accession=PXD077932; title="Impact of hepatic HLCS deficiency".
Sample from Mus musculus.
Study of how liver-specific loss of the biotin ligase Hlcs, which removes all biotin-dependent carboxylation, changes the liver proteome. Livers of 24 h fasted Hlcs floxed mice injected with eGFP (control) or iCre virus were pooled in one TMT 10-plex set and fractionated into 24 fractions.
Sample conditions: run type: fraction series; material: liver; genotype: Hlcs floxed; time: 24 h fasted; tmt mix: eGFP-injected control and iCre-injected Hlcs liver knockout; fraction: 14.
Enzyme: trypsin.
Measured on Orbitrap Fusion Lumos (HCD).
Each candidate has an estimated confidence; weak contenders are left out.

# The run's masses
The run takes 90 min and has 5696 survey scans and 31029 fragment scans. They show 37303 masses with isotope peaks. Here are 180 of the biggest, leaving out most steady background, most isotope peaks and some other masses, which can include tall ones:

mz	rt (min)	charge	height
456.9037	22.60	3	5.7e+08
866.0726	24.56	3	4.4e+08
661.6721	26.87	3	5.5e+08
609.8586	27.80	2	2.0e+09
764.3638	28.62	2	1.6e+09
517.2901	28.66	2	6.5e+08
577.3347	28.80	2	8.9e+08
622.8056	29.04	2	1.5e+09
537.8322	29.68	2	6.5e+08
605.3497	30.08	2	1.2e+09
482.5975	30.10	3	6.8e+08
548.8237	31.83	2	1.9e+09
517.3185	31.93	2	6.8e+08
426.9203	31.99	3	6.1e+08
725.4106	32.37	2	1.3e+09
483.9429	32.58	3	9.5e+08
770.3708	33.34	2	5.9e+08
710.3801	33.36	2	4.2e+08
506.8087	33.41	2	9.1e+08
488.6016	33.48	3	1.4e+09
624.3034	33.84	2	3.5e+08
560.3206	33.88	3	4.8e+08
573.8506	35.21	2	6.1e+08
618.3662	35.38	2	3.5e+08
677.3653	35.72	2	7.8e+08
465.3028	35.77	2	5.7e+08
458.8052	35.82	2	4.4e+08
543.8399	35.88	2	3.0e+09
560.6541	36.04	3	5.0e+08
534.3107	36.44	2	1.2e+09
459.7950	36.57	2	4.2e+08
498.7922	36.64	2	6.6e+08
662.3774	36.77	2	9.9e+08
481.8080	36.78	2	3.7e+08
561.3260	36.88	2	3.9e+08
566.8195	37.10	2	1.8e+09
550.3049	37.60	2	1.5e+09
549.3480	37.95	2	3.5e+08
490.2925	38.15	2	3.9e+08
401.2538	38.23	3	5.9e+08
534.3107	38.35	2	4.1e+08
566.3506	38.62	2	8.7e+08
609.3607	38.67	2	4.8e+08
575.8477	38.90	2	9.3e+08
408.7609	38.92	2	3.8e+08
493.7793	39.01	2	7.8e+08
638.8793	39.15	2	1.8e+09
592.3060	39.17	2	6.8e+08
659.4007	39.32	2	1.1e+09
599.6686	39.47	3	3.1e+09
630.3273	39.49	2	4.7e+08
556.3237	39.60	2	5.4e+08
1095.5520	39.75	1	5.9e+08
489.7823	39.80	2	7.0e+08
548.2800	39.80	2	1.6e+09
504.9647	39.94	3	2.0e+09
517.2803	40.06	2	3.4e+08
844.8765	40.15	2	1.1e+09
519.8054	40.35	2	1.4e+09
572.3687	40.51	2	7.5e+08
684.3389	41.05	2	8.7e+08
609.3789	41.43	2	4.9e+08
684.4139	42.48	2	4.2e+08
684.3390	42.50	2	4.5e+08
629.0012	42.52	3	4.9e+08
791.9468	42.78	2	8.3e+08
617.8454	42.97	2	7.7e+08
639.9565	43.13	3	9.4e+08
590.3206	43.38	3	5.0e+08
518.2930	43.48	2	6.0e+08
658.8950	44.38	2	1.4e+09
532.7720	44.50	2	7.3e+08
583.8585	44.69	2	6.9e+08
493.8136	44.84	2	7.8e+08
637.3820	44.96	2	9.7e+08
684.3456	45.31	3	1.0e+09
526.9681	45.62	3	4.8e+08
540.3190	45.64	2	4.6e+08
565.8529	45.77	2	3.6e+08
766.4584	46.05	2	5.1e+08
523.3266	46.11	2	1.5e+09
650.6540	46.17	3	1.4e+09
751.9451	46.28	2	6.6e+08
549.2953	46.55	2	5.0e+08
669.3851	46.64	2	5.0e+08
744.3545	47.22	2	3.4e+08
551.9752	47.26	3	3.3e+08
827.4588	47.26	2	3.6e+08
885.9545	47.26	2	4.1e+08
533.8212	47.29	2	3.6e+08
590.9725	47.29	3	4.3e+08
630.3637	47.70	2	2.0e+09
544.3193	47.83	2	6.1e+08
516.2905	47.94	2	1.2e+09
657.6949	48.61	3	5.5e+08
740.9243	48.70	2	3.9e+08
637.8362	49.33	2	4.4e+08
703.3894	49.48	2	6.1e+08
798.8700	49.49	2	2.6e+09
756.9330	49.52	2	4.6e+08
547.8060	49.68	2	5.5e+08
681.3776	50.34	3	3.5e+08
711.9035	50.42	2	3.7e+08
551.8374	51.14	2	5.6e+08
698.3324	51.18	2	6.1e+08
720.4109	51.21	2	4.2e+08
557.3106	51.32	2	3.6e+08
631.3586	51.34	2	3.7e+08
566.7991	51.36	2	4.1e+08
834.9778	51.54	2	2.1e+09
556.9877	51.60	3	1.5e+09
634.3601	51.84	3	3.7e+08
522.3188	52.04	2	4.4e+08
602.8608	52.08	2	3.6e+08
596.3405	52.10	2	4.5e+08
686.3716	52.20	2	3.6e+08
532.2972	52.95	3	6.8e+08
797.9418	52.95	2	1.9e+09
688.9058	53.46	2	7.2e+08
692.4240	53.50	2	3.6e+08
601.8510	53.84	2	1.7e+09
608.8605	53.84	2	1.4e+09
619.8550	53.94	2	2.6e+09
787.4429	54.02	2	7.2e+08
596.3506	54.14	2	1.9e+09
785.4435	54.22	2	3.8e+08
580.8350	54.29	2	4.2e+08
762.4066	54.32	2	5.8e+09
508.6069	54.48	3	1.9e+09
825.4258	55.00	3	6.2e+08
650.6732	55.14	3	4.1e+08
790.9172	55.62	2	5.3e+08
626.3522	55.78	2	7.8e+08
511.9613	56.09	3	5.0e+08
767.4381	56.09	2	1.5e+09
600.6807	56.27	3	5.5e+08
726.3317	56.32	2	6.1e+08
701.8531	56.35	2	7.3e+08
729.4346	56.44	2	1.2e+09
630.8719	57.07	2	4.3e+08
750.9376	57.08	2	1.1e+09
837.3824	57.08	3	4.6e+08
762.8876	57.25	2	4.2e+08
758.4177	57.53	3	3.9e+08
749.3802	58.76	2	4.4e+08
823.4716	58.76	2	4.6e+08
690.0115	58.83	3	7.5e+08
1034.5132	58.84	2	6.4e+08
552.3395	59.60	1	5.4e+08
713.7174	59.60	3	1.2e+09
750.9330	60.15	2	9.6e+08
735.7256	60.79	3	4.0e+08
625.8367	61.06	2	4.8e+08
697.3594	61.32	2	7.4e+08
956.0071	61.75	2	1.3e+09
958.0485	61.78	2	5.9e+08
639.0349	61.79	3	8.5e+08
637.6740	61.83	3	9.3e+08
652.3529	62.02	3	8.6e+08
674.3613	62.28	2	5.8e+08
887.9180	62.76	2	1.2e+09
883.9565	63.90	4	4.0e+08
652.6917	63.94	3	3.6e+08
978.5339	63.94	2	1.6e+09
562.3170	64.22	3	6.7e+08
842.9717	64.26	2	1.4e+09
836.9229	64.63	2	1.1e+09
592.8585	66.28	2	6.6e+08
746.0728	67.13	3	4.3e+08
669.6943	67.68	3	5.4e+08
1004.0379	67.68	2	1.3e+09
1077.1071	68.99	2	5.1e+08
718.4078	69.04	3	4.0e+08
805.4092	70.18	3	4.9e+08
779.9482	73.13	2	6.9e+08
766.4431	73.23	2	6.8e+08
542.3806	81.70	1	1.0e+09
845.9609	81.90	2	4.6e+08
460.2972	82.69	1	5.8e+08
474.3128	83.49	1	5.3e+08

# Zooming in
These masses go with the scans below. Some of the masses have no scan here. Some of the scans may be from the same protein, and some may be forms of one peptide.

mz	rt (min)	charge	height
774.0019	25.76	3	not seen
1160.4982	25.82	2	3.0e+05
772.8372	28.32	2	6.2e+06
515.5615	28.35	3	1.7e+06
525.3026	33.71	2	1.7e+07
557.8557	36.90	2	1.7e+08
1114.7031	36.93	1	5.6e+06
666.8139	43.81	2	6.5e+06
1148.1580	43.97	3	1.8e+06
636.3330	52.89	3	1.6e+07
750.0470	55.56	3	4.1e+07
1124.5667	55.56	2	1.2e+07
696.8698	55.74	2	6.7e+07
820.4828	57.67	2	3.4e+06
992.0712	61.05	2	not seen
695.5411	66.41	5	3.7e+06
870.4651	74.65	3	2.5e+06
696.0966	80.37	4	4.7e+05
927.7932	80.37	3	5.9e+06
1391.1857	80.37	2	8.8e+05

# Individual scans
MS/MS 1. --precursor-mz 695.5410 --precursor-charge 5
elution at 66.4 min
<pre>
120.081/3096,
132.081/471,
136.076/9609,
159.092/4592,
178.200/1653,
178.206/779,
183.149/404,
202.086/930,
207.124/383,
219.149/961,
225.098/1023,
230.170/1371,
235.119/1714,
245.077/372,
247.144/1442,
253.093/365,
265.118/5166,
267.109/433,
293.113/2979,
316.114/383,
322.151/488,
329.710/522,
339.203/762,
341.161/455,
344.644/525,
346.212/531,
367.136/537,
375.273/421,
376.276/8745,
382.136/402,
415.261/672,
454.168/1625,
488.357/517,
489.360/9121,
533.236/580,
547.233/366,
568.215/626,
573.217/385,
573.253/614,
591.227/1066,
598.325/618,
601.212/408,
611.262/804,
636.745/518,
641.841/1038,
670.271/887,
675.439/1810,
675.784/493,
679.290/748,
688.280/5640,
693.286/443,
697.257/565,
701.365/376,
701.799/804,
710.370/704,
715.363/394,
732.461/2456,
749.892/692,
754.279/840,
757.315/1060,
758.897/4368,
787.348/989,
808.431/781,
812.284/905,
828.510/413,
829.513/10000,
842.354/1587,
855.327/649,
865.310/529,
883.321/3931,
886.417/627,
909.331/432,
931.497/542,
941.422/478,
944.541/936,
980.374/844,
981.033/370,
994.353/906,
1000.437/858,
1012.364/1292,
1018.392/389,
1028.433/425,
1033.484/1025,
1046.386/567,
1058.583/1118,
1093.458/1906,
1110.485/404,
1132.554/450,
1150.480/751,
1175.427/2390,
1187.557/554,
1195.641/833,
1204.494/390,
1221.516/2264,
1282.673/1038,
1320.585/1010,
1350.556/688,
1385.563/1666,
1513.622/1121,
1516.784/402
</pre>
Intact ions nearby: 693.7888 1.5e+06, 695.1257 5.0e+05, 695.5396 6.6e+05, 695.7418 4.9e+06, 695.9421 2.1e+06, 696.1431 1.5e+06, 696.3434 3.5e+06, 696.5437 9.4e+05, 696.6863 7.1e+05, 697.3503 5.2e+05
What each peak is:
829.513: y5
136.076: imm. Y
489.360: y2
376.276: y1
688.280: int. PHSHND
265.118: a2
159.092: imm. W
758.897: y11^2+
120.081: imm. F
293.113: b2
732.461: y4
1175.427: b9
675.439: y3
235.119: int. PH
1385.563: b11
454.168: int. SHND
247.144: int. VF
230.170: tag ion
1513.622: b12
1058.583: y7
757.315: b12^2+
1282.673: y9
641.841: y9^2+
225.098: int. HS
219.149: int. VF-CO
944.541: y6
1195.641: y8
808.431: y12^2+
339.203: int. PLQ
710.370: y10^2+
749.892: y11-H2O^2+
415.261: y5^2+
568.215: int. EWDH
598.325: y8^2+
573.253: int. PHSHN
1046.386: b8
931.497: y14^2+
367.136: int. HND
346.212: int. VFV
329.710: y3-NH3^2+
636.745: b10^2+
322.151: int. PHS
341.161: int. PGW
693.286: b11^2+
267.109: int. HE
909.331: b7
382.136: int. DHE
1516.784: y11
1018.392: a8
207.124: int. PH-CO
316.114: int. EAD
701.365: y10-H2O^2+
245.077: int. DE
981.033: y15^2+
253.093: int. DH
Best candidate: YEADEWDHEPLQVFVVPHSHNDPGWLK[+229.1629]
Confidence: high
From: Alpha-mannosidase 2 (Man2a1, P27046)

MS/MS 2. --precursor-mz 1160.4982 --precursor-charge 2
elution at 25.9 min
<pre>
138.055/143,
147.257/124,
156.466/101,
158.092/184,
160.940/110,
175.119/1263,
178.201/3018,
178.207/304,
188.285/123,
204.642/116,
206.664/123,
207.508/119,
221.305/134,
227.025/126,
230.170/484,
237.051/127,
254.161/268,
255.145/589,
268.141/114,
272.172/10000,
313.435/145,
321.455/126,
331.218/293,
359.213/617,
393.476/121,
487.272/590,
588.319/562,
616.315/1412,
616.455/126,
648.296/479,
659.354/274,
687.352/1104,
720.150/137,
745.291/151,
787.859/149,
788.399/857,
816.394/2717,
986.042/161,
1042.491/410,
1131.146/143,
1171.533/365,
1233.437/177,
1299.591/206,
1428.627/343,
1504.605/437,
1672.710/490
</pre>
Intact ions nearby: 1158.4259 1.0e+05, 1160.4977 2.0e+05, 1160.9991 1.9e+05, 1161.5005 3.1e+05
What each peak is:
272.172: y2
816.394: b5
616.315: b3
175.119: y1
687.352: b4
788.399: a5
359.213: b1
487.272: b2
255.145: y2-NH3
588.319: a3
1672.710: b12
230.170: tag ion
648.296: y6
1504.605: y13
1042.491: b7
1171.533: b8
1428.627: b10
331.218: a1
659.354: a4
254.161: y2-H2O
1299.591: b9
158.092: y1-NH3
Best candidate: [+229.1629]-EQEAEPEEQEEDSSSDPR
Confidence: high
From: Microfibrillar-associated protein 1A (Mfap1a, C0HKD8)

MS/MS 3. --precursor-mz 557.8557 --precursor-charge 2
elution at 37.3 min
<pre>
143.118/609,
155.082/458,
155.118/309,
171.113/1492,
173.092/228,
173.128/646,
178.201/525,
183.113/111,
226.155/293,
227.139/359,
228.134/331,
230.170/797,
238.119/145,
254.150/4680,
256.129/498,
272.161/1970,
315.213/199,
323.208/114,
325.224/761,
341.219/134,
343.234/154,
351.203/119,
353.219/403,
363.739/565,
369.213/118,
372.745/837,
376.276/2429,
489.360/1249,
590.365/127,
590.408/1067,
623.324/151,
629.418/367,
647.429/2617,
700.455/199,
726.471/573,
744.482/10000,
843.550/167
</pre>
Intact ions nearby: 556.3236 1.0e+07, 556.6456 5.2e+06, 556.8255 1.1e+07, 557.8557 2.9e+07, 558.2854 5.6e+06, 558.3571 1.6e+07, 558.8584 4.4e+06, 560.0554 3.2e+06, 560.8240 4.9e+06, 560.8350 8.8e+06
What each peak is:
744.482: y5
254.150: b3-H2O
647.429: y4
376.276: y1
272.161: b3
171.113: b2
489.360: y2
590.408: y3
372.745: y5^2+
230.170: tag ion
143.118: a2
726.471: y5-H2O
363.739: y5-H2O^2+
256.129: int. PGT
155.082: int. PG
353.219: b4-H2O
629.418: y4-H2O
173.092: int. AT
315.213: y4-H2O^2+
843.550: y6
238.119: int. PGT-H2O
369.213: int. ATVP
Best candidate: VATVPGTLK[+229.1629]
Confidence: high
From: Large ribosomal subunit protein uL30 (Rpl7, P14148)

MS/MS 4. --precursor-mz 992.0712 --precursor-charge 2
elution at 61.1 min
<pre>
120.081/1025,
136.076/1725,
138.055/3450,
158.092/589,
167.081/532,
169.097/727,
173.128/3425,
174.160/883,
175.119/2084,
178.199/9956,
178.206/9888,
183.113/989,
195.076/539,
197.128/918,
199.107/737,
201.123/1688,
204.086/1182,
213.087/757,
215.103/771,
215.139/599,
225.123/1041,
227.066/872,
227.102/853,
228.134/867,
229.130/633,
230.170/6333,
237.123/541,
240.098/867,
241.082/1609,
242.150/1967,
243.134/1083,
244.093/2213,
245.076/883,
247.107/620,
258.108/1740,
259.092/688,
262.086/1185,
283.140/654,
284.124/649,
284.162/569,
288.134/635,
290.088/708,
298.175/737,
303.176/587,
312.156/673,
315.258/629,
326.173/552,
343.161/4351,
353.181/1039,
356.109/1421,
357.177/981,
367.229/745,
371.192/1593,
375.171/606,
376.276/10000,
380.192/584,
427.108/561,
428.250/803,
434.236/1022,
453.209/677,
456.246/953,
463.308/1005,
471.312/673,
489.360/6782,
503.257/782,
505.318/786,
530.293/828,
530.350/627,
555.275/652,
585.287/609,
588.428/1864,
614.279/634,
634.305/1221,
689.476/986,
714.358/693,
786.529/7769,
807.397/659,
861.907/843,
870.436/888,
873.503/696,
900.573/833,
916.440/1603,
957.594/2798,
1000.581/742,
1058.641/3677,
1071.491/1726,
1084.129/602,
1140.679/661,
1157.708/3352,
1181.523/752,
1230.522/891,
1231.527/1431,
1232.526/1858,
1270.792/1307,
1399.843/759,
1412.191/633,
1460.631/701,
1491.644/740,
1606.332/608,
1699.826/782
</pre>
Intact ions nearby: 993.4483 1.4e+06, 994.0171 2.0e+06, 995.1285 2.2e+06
What each peak is:
376.276: y1
786.529: y5
489.360: y2
230.170: tag ion
343.161: b3
1058.641: y8
1157.708: y9
957.594: y7
588.428: y3
371.192: int. IQE
1270.792: y10
353.181: int. IQE-H2O
689.476: y4
357.177: int. DQI
456.246: b4
900.573: y6
428.250: a4
215.103: b2
1399.843: y11
298.175: int. PTV
1140.679: y9-NH3
Best candidate: VDQIQEIVTGNPTVIK[+229.1629]
Confidence: high
From: Ras GTPase-activating-like protein IQGAP1 (Iqgap1, Q9JKF1)

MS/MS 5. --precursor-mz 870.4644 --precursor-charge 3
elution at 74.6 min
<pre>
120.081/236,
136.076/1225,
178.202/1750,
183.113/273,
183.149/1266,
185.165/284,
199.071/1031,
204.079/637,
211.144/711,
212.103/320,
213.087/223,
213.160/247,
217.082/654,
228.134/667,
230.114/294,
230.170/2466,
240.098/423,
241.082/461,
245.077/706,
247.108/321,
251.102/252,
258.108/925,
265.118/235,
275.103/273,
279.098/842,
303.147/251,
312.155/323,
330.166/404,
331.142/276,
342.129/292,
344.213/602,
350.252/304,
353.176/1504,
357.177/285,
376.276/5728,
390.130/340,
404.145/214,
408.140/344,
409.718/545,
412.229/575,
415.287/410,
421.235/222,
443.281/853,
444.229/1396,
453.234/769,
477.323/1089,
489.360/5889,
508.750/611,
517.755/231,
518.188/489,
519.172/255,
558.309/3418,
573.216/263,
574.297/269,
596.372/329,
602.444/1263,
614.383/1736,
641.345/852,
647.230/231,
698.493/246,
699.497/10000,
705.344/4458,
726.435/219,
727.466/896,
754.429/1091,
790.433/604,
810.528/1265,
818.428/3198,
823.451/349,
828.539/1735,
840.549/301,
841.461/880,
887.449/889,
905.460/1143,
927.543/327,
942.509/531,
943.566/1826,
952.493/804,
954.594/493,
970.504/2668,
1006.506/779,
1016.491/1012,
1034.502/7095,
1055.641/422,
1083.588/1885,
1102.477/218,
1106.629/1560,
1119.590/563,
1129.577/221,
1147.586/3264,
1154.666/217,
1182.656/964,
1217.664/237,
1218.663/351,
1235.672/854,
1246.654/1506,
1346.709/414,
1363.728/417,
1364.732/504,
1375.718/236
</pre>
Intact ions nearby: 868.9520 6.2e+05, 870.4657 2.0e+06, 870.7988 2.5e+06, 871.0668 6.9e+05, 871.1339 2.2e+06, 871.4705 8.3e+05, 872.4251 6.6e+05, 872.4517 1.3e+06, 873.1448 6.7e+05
What each peak is:
699.497: y4
1034.502: b7
489.360: y2
376.276: y1
705.344: b4
558.309: b3
1147.586: b8
818.428: b5
970.504: b7-CH4SO
230.170: tag ion
1083.588: b8-CH4SO
943.566: y6
828.539: y5
1106.629: y7
1246.654: b9
183.149: int. PI-CO
810.528: y5-H2O
602.444: y3
136.076: imm. Y
905.460: b6
754.429: b5-CH4SO
199.071: int. SE-H2O
1016.491: b7-H2O
1182.656: b9-CH4SO
258.108: int. QE
887.449: b6-H2O
841.461: b6-CH4SO
1235.672: y8
443.281: b2
641.345: b4-CH4SO
279.098: int. YD
1006.506: a7
211.144: int. PI
245.077: int. DE
228.134: int. VQ
217.082: int. SE
790.433: a5
344.213: b1
1119.590: a8
1364.732: y9 isotope
240.098: int. QE-H2O
1363.728: y9
1346.709: y9-NH3
415.287: a2
330.166: int. LSE
1218.663: a9
408.140: int. EYD
390.130: int. EYD-H2O
312.155: int. LSE-H2O
350.252: y4^2+
230.114: int. QE-CO
342.129: int. DEP
357.177: int. VQE
185.165: int. LV-CO
251.102: int. YD-CO
213.160: int. LV
1217.664: y8-H2O
1129.577: b8-H2O
Best candidate: [+229.1629]-NVDM[+15.9949]LSELVQEYDEPILK[+229.1629]
Confidence: high
From: Nucleosome assembly protein 1-like 4 (Nap1l4, Q78ZA7)

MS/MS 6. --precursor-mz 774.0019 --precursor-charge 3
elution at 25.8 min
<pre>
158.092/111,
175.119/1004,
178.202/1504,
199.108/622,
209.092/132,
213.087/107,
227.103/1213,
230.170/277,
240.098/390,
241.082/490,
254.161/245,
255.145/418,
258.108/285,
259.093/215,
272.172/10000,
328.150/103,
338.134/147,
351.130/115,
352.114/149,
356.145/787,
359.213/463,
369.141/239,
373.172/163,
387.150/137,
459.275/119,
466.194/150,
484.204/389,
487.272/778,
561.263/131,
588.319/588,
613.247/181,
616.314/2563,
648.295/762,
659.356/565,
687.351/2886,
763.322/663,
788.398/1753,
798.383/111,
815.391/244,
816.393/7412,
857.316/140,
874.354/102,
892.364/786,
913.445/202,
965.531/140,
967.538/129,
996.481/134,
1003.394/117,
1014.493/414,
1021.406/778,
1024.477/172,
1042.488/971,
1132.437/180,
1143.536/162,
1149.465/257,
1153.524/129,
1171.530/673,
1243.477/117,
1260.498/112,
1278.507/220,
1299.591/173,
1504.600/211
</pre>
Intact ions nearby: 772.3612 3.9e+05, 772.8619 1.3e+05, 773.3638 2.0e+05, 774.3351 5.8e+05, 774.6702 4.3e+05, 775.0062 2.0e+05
Same neutral mass as scan 2, at another charge and at about the same time. Shared peaks include that scan's b5, b7, b8, b9, y1, y2, y6 and y13.
What each peak is:
272.172: y2
816.393: b5
687.351: b4
616.314: b3
788.398: a5
227.103: int. EP
175.119: y1
1042.488: b7
356.145: int. EPE
892.364: y8
1021.406: y9
487.272: b2
648.295: y6
1171.530: b8
763.322: y7
199.108: int. EP-CO
588.319: a3
659.356: a4
241.082: int. EE-H2O
359.213: b1
255.145: y2-NH3
1014.493: a7
240.098: int. QE-H2O
484.204: int. PEEQ
258.108: int. QE
230.170: tag ion
1149.465: y10
254.161: y2-H2O
369.141: int. EEQ-H2O
1278.507: y11
259.093: int. EE
1504.600: y13
913.445: b6
613.247: int. PEEQE
1132.437: y10-NH3
1299.591: b9
1024.477: b7-H2O
1143.536: a8
338.134: int. EPE-H2O
387.150: int. EEQ
209.092: int. EP-H2O
561.263: y5
1153.524: b8-H2O
459.275: a2
1003.394: y9-H2O
1260.498: y11-H2O
798.383: b5-H2O
158.092: y1-NH3
213.087: int. DP
874.354: y8-H2O
Best candidate: [+229.1629]-EQEAEPEEQEEDSSSDPR
Confidence: high
From: Microfibrillar-associated protein 1A (Mfap1a, C0HKD8)

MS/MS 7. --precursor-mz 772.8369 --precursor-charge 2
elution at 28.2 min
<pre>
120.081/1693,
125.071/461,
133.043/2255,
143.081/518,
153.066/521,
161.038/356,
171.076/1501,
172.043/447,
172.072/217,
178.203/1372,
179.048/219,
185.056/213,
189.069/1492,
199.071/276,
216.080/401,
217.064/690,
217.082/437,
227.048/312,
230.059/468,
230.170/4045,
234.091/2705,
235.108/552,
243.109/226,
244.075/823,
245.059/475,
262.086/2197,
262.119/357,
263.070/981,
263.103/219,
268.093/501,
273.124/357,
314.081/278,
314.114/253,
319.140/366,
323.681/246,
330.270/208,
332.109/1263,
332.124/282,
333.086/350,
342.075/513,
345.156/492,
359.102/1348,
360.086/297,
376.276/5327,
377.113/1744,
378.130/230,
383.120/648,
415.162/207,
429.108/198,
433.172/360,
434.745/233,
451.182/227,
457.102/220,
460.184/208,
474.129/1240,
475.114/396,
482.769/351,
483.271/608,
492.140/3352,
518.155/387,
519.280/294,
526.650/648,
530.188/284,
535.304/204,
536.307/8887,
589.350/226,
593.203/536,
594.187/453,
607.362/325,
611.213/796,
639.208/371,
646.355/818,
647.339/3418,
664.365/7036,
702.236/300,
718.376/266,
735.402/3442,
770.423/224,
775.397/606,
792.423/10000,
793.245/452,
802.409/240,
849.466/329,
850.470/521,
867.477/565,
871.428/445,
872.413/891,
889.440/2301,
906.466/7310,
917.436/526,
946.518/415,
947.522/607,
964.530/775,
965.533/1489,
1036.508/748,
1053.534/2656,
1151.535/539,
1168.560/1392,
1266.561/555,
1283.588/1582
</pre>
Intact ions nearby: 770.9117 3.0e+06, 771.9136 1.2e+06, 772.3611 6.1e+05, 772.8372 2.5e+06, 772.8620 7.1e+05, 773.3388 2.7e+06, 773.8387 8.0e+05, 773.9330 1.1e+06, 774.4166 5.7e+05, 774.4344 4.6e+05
What each peak is:
792.423: y5
536.307: y2
906.466: y6
664.365: y3
376.276: y1
230.170: tag ion
735.402: y4
647.339: y3-NH3
492.140: b4
234.091: a2
1053.534: y7
889.440: y6-NH3
133.043: a1
262.086: b2
377.113: b3
120.081: imm. F
1283.588: y9
1168.560: y8
359.102: b3-H2O
332.109: int. TDD
474.129: b4-H2O
244.075: b2-H2O
646.355: y3-H2O
611.213: a5
1036.508: y7-NH3
775.397: y5-NH3
1266.561: y9-NH3
235.108: int. DF-CO
1151.535: y8-NH3
793.245: b7-NH3
217.082: int. TD
639.208: b5
319.140: int. FNG
262.119: int. FN
519.280: y2-NH3
199.071: int. TD-H2O
718.376: y4-NH3
378.130: int. DDF
243.109: int. NGA
263.103: int. DF
172.072: int. NG
Best candidate: C[+57.0215]TDDFNGAQC[+57.0215]K[+229.1629]
Confidence: high
From: 26S proteasome regulatory subunit 6A (Psmc3, O88685)

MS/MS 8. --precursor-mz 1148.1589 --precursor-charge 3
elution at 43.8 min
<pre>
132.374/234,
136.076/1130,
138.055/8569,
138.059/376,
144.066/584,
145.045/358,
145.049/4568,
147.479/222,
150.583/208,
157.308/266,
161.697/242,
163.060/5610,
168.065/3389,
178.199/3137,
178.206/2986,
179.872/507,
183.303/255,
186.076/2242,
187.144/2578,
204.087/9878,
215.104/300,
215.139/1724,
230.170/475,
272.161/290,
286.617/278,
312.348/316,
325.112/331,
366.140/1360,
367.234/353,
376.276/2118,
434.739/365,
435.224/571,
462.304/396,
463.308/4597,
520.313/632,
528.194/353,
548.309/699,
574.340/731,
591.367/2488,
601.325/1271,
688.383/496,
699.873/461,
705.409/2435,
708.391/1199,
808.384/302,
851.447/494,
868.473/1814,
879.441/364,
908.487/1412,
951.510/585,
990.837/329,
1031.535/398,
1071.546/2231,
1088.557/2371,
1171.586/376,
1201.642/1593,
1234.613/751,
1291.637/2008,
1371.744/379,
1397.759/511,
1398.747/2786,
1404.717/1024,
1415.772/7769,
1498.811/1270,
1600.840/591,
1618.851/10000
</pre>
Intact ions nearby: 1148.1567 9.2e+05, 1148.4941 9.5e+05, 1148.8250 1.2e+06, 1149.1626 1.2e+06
What each peak is: none
Best candidate: no peptide assigned

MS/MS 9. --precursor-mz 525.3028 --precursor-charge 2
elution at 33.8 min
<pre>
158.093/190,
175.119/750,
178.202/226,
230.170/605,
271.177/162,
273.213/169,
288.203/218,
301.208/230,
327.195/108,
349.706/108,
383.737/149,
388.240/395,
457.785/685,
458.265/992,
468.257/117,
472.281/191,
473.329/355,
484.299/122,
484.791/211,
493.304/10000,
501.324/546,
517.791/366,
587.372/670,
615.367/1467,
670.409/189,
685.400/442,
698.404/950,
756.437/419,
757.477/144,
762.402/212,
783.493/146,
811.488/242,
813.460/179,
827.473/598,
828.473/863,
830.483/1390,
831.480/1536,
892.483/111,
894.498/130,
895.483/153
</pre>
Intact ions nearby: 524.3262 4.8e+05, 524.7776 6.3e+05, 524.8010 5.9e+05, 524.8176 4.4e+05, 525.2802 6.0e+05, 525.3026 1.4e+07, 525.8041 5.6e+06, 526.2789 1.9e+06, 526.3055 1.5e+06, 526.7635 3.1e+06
What each peak is:
493.304: p-CH4SO^2+
615.367: b4
698.404: b5-CH4SO
175.119: y1
587.372: a4
230.170: tag ion
501.324: b3
685.400: y6-CH4SO
388.240: b2
473.329: a3
811.488: b6-CH4SO
301.208: b1
288.203: y2
762.402: b5
158.093: y1-NH3
273.213: a1
271.177: y2-NH3
Best candidate: [+229.1629]-ASINM[+15.9949]LR
Confidence: high
From: Large ribosomal subunit protein uL30 (Rpl7, P14148)

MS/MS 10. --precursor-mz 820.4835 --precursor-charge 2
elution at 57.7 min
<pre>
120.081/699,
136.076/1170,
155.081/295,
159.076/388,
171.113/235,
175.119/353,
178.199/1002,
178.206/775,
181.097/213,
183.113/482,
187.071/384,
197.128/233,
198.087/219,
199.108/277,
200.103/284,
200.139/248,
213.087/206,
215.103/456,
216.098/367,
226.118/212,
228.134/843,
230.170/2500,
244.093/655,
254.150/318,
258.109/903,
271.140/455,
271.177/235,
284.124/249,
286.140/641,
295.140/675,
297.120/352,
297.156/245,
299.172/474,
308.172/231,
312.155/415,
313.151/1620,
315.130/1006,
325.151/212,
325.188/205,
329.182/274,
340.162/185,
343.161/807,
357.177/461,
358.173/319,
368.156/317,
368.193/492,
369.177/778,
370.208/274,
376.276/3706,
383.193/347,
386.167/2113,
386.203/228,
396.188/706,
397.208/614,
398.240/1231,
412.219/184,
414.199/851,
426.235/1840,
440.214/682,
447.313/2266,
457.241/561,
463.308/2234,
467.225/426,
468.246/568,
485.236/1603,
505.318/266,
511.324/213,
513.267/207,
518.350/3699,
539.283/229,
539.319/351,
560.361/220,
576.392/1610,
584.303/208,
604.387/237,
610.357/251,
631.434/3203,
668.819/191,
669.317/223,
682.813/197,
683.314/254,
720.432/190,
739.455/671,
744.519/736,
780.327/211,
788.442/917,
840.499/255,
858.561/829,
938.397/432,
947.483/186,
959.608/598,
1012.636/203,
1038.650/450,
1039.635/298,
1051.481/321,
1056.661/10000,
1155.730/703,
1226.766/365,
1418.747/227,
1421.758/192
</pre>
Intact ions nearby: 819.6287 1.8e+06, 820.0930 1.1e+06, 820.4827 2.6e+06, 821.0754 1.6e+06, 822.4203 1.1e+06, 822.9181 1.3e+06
What each peak is:
1056.661: y8
376.276: y1
518.350: y3
631.434: y4
230.170: tag ion
447.313: y2
426.235: int. PTNI
313.151: int. PTN
485.236: b6
258.109: int. DAA
414.199: b5
228.134: b3
858.561: y6
343.161: b4
744.519: y5
396.188: b5-H2O
1155.730: y9
295.140: int. PTN-H2O
286.140: int. AVD
959.608: y7
457.241: a6
357.177: int. AVDA
215.103: int. VD
1038.650: y8-H2O
467.225: b6-H2O
159.076: int. DA-CO
187.071: int. DA
216.098: int. TN
1226.766: y10
539.319: int. PTNII
1039.635: y8-NH3
199.108: int. PT
329.182: int. TNI
610.357: int. PTNIIA
200.139: a3
171.113: int. AV
197.128: int. VP
386.203: a5
198.087: int. TN-H2O
181.097: int. PT-H2O
325.151: b4-H2O
584.303: b7
412.219: int. VPTN
Best candidate: GAVDAAVPTNIIAAK[+229.1629]
Confidence: high
From: V-type proton ATPase subunit H (Atp6v1h, Q8BVE3)

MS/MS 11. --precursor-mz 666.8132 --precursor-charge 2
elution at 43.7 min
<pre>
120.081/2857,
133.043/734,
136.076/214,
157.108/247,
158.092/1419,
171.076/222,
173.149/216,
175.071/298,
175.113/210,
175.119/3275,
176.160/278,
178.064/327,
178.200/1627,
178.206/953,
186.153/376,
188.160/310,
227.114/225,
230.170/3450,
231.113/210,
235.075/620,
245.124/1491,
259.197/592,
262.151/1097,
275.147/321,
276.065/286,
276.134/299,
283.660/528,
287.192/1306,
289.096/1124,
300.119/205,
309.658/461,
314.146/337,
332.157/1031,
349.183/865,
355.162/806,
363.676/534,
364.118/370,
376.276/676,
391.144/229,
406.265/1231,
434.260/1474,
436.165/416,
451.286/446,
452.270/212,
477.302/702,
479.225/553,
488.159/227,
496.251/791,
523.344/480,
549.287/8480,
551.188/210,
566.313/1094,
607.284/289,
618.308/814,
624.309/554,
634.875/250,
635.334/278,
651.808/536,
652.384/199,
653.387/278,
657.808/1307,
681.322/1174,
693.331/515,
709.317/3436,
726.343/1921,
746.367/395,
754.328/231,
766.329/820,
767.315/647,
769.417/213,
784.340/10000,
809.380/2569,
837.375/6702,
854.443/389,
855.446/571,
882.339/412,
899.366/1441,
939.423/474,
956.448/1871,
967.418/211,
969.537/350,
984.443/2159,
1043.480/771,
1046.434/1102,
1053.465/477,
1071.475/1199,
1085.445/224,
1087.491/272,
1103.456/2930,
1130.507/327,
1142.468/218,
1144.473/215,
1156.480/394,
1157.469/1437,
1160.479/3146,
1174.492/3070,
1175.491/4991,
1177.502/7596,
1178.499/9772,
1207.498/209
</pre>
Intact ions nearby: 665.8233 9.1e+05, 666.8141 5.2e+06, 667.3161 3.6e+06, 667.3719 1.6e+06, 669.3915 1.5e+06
What each peak is:
784.340: y6
549.287: b3
837.375: b5
230.170: tag ion
709.317: b4
175.119: y1
120.081: imm. F
809.380: a5
984.443: b6
956.448: a6
245.124: y2-NH3
434.260: b2
899.366: y7
158.092: y1-NH3
657.808: p-H2O^2+
287.192: b1
406.265: a2
1071.475: b7
681.322: a4
289.096: int. C[+57.0215]Q
1046.434: y8
262.151: y2
332.157: y3-NH3
349.183: y3
766.329: y6-H2O
496.251: y4
1043.480: a7
133.043: imm. C(cam)
767.315: y6-NH3
259.197: a1
624.309: y5
479.225: y4-NH3
1053.465: b7-H2O
436.165: int. C[+57.0215]QF
882.339: y7-NH3
276.134: int. QF
175.071: int. SS
607.284: y5-NH3
276.065: int. DC[+57.0215]
157.108: y1-H2O
967.418: b6-NH3
551.188: int. FDC[+57.0215]Q
Best candidate: [+229.1629]-GFDC[+57.0215]QFSSR
Confidence: high
From: Alpha-mannosidase 2 (Man2a1, P27046)

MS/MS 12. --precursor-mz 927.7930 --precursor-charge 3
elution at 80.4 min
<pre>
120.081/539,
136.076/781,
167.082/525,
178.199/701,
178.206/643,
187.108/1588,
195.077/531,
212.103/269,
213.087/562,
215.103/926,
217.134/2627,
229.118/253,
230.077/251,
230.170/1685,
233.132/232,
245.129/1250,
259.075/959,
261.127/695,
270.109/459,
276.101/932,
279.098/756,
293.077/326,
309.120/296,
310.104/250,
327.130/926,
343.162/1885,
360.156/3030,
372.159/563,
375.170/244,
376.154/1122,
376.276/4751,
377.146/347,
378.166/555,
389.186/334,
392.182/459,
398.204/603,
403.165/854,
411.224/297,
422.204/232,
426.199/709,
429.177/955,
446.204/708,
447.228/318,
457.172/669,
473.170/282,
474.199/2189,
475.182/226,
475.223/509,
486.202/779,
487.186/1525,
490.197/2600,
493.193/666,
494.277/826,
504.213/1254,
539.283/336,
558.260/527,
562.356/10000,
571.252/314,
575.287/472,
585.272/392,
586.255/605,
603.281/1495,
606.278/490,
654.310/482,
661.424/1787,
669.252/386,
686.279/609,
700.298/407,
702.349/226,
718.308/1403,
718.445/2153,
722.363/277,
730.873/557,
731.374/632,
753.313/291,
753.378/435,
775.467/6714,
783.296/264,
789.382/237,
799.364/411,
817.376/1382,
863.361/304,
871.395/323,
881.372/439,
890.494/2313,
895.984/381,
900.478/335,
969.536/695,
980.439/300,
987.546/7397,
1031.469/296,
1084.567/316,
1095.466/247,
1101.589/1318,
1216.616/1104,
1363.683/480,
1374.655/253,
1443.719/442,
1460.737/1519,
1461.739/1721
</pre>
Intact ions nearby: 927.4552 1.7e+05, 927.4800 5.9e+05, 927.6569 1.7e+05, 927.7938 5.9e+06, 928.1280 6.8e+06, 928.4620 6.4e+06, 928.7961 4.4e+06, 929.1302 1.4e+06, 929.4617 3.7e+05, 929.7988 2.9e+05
What each peak is:
562.356: y2
987.546: y7
775.467: y5
376.276: y1
360.156: int. PFD
217.134: int. PF-CO
490.197: b4
890.494: y6
474.199: int. PFDN
718.445: y4
343.162: b3
661.424: y3
1461.739: y11 isotope
230.170: tag ion
187.108: a2
1460.737: y11
603.281: b5
718.308: b6
817.376: b7
1101.589: y8
504.213: int. QM[+15.9949]LD
245.129: int. PF
376.154: int. M[+15.9949]LD
1216.616: y9
276.101: int. QM[+15.9949]
215.103: b2
327.130: int. DNP
494.277: y7^2+
136.076: imm. Y
279.098: int. YD
426.199: b4-CH4SO
261.127: int. M[+15.9949]L
969.536: y7-H2O
493.193: int. DVYD
731.374: y11^2+ isotope
686.279: int. PFDNPD
586.255: b5-NH3
213.087: int. PD
730.873: y11^2+
378.166: int. DVY
120.081: imm. F
475.223: int. M[+15.9949]LDV
654.310: b6-CH4SO
1363.683: y10
575.287: a5
270.109: int. PDG
392.182: int. YDL
1443.719: y11-NH3
753.378: b7-CH4SO
799.364: b7-H2O
700.298: b6-H2O
585.272: b5-H2O
377.146: int. FDN
539.283: b5-CH4SO
389.186: int. QM[+15.9949]L
1084.567: y8-NH3
571.252: int. PFDNP
980.439: b8
1031.469: b9-CH4SO
473.170: b4-NH3
722.363: y11-NH3^2+
212.103: int. NP
229.118: int. LD
230.077: int. DN
1095.466: b9
375.170: int. VQM[+15.9949]
789.382: a7
233.132: int. M[+15.9949]L-CO
Best candidate: DVQM[+15.9949]LDVYDLIPFDNPDGGVWK[+229.1629]
Confidence: high
From: Alpha-mannosidase 2 (Man2a1, P27046)

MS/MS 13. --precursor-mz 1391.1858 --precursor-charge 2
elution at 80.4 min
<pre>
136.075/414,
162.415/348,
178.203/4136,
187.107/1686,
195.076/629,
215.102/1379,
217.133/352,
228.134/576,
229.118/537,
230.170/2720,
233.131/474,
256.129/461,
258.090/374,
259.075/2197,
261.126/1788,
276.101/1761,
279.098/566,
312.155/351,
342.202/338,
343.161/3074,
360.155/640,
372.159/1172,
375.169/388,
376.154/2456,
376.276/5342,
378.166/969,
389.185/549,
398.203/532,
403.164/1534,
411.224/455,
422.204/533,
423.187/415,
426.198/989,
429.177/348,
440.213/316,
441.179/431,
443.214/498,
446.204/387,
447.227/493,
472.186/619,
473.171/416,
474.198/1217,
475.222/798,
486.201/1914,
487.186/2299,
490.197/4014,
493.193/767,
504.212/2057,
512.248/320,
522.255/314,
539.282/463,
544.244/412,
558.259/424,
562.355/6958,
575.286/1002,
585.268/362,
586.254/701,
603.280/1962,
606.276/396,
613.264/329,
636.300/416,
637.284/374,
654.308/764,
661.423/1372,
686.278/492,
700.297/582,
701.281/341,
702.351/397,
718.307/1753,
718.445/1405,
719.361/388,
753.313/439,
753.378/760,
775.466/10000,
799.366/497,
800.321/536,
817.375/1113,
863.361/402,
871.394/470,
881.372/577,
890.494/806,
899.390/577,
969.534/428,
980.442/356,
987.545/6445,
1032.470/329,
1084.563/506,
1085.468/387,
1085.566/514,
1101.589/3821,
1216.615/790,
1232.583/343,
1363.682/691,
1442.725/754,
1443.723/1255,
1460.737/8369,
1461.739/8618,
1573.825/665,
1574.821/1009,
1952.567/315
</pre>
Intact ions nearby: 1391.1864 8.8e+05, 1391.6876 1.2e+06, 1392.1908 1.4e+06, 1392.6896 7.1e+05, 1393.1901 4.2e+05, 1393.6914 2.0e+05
Same neutral mass as scan 12, in a different charge state and at about the same time. Shared peaks include scan 12's y4, y5, y6, y7, y8, y9, y10 and y11.
What each peak is:
775.466: y5
1461.739: y11 isotope
1460.737: y11
562.355: y2
987.545: y7
376.276: y1
490.197: b4
1101.589: y8
343.161: b3
230.170: tag ion
376.154: int. M[+15.9949]LD
504.212: int. QM[+15.9949]LD
603.280: b5
261.126: int. M[+15.9949]L
276.101: int. QM[+15.9949]
718.307: b6
187.107: a2
718.445: y4
215.102: b2
661.423: y3
1443.723: y11-NH3
474.198: int. PFDN
817.375: b7
1574.821: y12 isotope
575.286: a5
426.198: b4-CH4SO
378.166: int. DVY
890.494: y6
475.222: int. M[+15.9949]LDV
1216.615: y9
493.193: int. DVYD
654.308: b6-CH4SO
753.378: b7-CH4SO
1442.725: y11-H2O
586.254: b5-NH3
1363.682: y10
1573.825: y12
360.155: int. PFD
472.186: b4-H2O
700.297: b6-H2O
228.134: int. VQ
279.098: int. YD
389.185: int. QM[+15.9949]L
229.118: int. LD
1085.566: y8-NH3 isotope
1084.563: y8-NH3
799.366: b7-H2O
686.278: int. PFDNPD
233.131: int. M[+15.9949]L-CO
539.282: b5-CH4SO
969.534: y7-H2O
473.171: b4-NH3
136.075: imm. Y
375.169: int. VQM[+15.9949]
585.268: b5-H2O
980.442: b8
701.281: b6-NH3
342.202: int. DLI
Best candidate: DVQM[+15.9949]LDVYDLIPFDNPDGGVWK[+229.1629]
Confidence: high
From: Alpha-mannosidase 2 (Man2a1, P27046)

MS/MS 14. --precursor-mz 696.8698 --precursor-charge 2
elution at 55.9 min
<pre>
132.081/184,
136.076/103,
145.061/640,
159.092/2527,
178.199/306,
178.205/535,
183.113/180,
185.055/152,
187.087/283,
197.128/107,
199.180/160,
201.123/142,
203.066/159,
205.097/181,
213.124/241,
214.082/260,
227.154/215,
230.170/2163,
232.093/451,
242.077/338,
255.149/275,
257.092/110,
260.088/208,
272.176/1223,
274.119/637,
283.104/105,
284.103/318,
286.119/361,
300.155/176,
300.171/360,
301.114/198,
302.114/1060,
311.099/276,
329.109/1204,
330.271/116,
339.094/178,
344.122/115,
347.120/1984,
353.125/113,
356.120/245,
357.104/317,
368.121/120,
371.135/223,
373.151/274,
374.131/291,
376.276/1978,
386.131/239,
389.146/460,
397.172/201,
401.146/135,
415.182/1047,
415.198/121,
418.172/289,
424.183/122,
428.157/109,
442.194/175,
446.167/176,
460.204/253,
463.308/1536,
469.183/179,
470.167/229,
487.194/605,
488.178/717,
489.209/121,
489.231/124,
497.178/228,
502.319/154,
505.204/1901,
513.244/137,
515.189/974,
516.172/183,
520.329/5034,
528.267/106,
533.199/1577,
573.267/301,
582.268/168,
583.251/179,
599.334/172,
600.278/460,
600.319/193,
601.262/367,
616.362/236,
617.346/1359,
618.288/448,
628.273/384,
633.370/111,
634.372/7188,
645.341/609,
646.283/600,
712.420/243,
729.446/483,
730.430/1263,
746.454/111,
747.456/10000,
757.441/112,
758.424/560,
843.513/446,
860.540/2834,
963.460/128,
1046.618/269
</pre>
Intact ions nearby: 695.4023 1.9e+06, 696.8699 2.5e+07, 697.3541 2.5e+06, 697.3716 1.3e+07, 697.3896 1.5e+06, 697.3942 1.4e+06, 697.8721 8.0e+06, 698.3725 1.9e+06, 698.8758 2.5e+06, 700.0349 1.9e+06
What each peak is:
747.456: y5
634.372: y4
520.329: y3
860.540: y6
159.092: imm. W
230.170: tag ion
347.120: b4
376.276: y1
505.204: a5
533.199: b5
463.308: y2
617.346: y4-NH3
730.430: y5-NH3
272.176: int. WI-CO
329.109: b4-H2O
302.114: int. DW
515.189: b5-H2O
145.061: b2
274.119: int. DW-CO
646.283: b6
729.446: y5-H2O
389.146: int. SDW
232.093: b3
618.288: a6
843.513: y6-NH3
628.273: b6-H2O
300.171: int. WI
242.077: int. GSD-H2O
1046.618: y7
214.082: b3-H2O
616.362: y4-H2O
371.135: int. SDW-H2O
260.088: int. GSD
446.167: int. GSDW
203.066: int. SD
502.319: y3-H2O
185.055: int. SD-H2O
415.198: int. DWI
Best candidate: SGSDWILNGSK[+229.1629]
Confidence: high
From: Long-chain specific acyl-CoA dehydrogenase, mitochondrial (Acadl, P51174)

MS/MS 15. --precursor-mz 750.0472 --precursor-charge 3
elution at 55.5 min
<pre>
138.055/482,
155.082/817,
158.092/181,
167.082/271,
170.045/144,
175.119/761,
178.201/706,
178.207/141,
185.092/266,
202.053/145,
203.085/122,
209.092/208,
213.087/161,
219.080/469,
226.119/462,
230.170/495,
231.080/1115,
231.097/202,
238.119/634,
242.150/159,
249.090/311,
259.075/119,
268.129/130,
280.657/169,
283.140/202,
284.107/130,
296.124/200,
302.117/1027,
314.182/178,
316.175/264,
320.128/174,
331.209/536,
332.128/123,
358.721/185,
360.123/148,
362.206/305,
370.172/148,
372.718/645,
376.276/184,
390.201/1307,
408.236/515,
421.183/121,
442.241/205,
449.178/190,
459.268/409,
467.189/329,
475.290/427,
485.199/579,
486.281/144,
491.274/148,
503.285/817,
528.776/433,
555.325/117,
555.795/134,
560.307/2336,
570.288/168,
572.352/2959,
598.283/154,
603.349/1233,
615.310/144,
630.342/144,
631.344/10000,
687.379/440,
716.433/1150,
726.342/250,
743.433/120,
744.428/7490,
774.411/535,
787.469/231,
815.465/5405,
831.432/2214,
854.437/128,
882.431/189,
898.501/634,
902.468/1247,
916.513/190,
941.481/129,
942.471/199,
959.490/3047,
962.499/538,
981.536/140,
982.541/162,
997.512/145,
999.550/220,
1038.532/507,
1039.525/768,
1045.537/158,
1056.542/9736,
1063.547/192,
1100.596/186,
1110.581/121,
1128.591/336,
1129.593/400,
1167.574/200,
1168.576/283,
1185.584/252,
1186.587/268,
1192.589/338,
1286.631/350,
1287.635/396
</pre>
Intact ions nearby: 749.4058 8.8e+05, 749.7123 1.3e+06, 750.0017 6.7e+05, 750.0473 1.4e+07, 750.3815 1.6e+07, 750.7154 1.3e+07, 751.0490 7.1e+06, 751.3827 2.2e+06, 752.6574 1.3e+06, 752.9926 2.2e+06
What each peak is:
631.344: b4
1056.542: y11
744.428: b5
815.465: b6
959.490: y10
572.352: y5
560.307: b3
831.432: y8
390.201: b1
902.468: y9
603.349: a4
716.433: a5
231.080: int. M[+15.9949]T-H2O
302.117: int. AM[+15.9949]T-H2O
503.285: b2
155.082: int. PG
1039.525: y11-NH3
175.119: y1
898.501: b7-CH4SO
485.199: int. PGAGSD
962.499: b7
331.209: y3
774.411: y7
1038.532: y11-H2O
230.170: tag ion
219.080: int. AM[+15.9949]
226.119: int. PGA
687.379: y6
528.776: y11^2+
475.290: a2
459.268: y4
1129.593: b9-CH4SO isotope
1287.635: y13 isotope
1286.631: y13
1192.589: b9
1128.591: b9-CH4SO
249.090: int. M[+15.9949]T
362.206: a1
1168.576: y12-H2O isotope
1186.587: y12 isotope
1185.584: y12
787.469: a6
999.550: b8-CH4SO
442.241: y4-NH3
231.097: int. TE
283.140: int. PGAG
1167.574: y12-H2O
942.471: y10-NH3
1063.547: b8
158.092: y1-NH3
314.182: y3-NH3
320.128: int. AM[+15.9949]T
213.087: int. TE-H2O
242.150: int. LQ
1045.537: b8-H2O
370.172: int. PGAGS
941.481: y10-H2O
555.325: y5-NH3
Best candidate: [+229.1629]-C[+57.0215]IGAIAM[+15.9949]TEPGAGSDLQGVR
Confidence: high
From: Long-chain specific acyl-CoA dehydrogenase, mitochondrial (Acadl, P51174)

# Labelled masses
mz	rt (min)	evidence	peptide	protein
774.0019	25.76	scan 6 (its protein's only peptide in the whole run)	[+229.1629]-EQEAEPEEQEEDSSSDPR	Mfap1a (rests on one peptide)
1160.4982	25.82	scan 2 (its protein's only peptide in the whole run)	[+229.1629]-EQEAEPEEQEEDSSSDPR	Mfap1a (rests on one peptide)
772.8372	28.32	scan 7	C[+57.0215]TDDFNGAQC[+57.0215]K[+229.1629]	Psmc3
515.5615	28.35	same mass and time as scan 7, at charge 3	C[+57.0215]TDDFNGAQC[+57.0215]K[+229.1629]	Psmc3
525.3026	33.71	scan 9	[+229.1629]-ASINM[+15.9949]LR	Rpl7
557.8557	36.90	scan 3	VATVPGTLK[+229.1629]	Rpl7
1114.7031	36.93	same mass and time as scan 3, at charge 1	VATVPGTLK[+229.1629]	Rpl7
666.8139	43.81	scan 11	[+229.1629]-GFDC[+57.0215]QFSSR	Man2a1
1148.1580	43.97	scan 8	unknown	-
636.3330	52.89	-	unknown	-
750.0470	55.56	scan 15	[+229.1629]-C[+57.0215]IGAIAM[+15.9949]TEPGAGSDLQGVR	Acadl
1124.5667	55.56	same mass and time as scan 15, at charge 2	[+229.1629]-C[+57.0215]IGAIAM[+15.9949]TEPGAGSDLQGVR	Acadl
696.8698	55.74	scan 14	SGSDWILNGSK[+229.1629]	Acadl
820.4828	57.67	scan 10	GAVDAAVPTNIIAAK[+229.1629]	Atp6v1h
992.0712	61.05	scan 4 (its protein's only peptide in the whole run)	VDQIQEIVTGNPTVIK[+229.1629]	Iqgap1 (rests on one peptide)
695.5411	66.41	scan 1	YEADEWDHEPLQVFVVPHSHNDPGWLK[+229.1629]	Man2a1
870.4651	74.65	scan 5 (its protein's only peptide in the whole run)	[+229.1629]-NVDM[+15.9949]LSELVQEYDEPILK[+229.1629]	Nap1l4 (rests on one peptide)
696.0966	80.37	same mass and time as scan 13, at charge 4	DVQM[+15.9949]LDVYDLIPFDNPDGGVWK[+229.1629]	Man2a1
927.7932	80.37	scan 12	DVQM[+15.9949]LDVYDLIPFDNPDGGVWK[+229.1629]	Man2a1
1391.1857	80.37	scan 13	DVQM[+15.9949]LDVYDLIPFDNPDGGVWK[+229.1629]	Man2a1

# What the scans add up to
- Scans 1, 11, 12 and 13: 3 peptides of Alpha-mannosidase 2 (Man2a1, P27046). These scans cover residues 127-148, 155-181 and 1078-1086 of its 1150 residues.
- Scans 3 and 9: 2 peptides of Large ribosomal subunit protein uL30 (Rpl7, P14148). These scans cover residues 11-19 and 150-156 of its 270 residues.
- Scans 14 and 15: 2 peptides of Long-chain specific acyl-CoA dehydrogenase, mitochondrial (Acadl, P51174). These scans cover residues 166-185 and 191-201 of its 430 residues.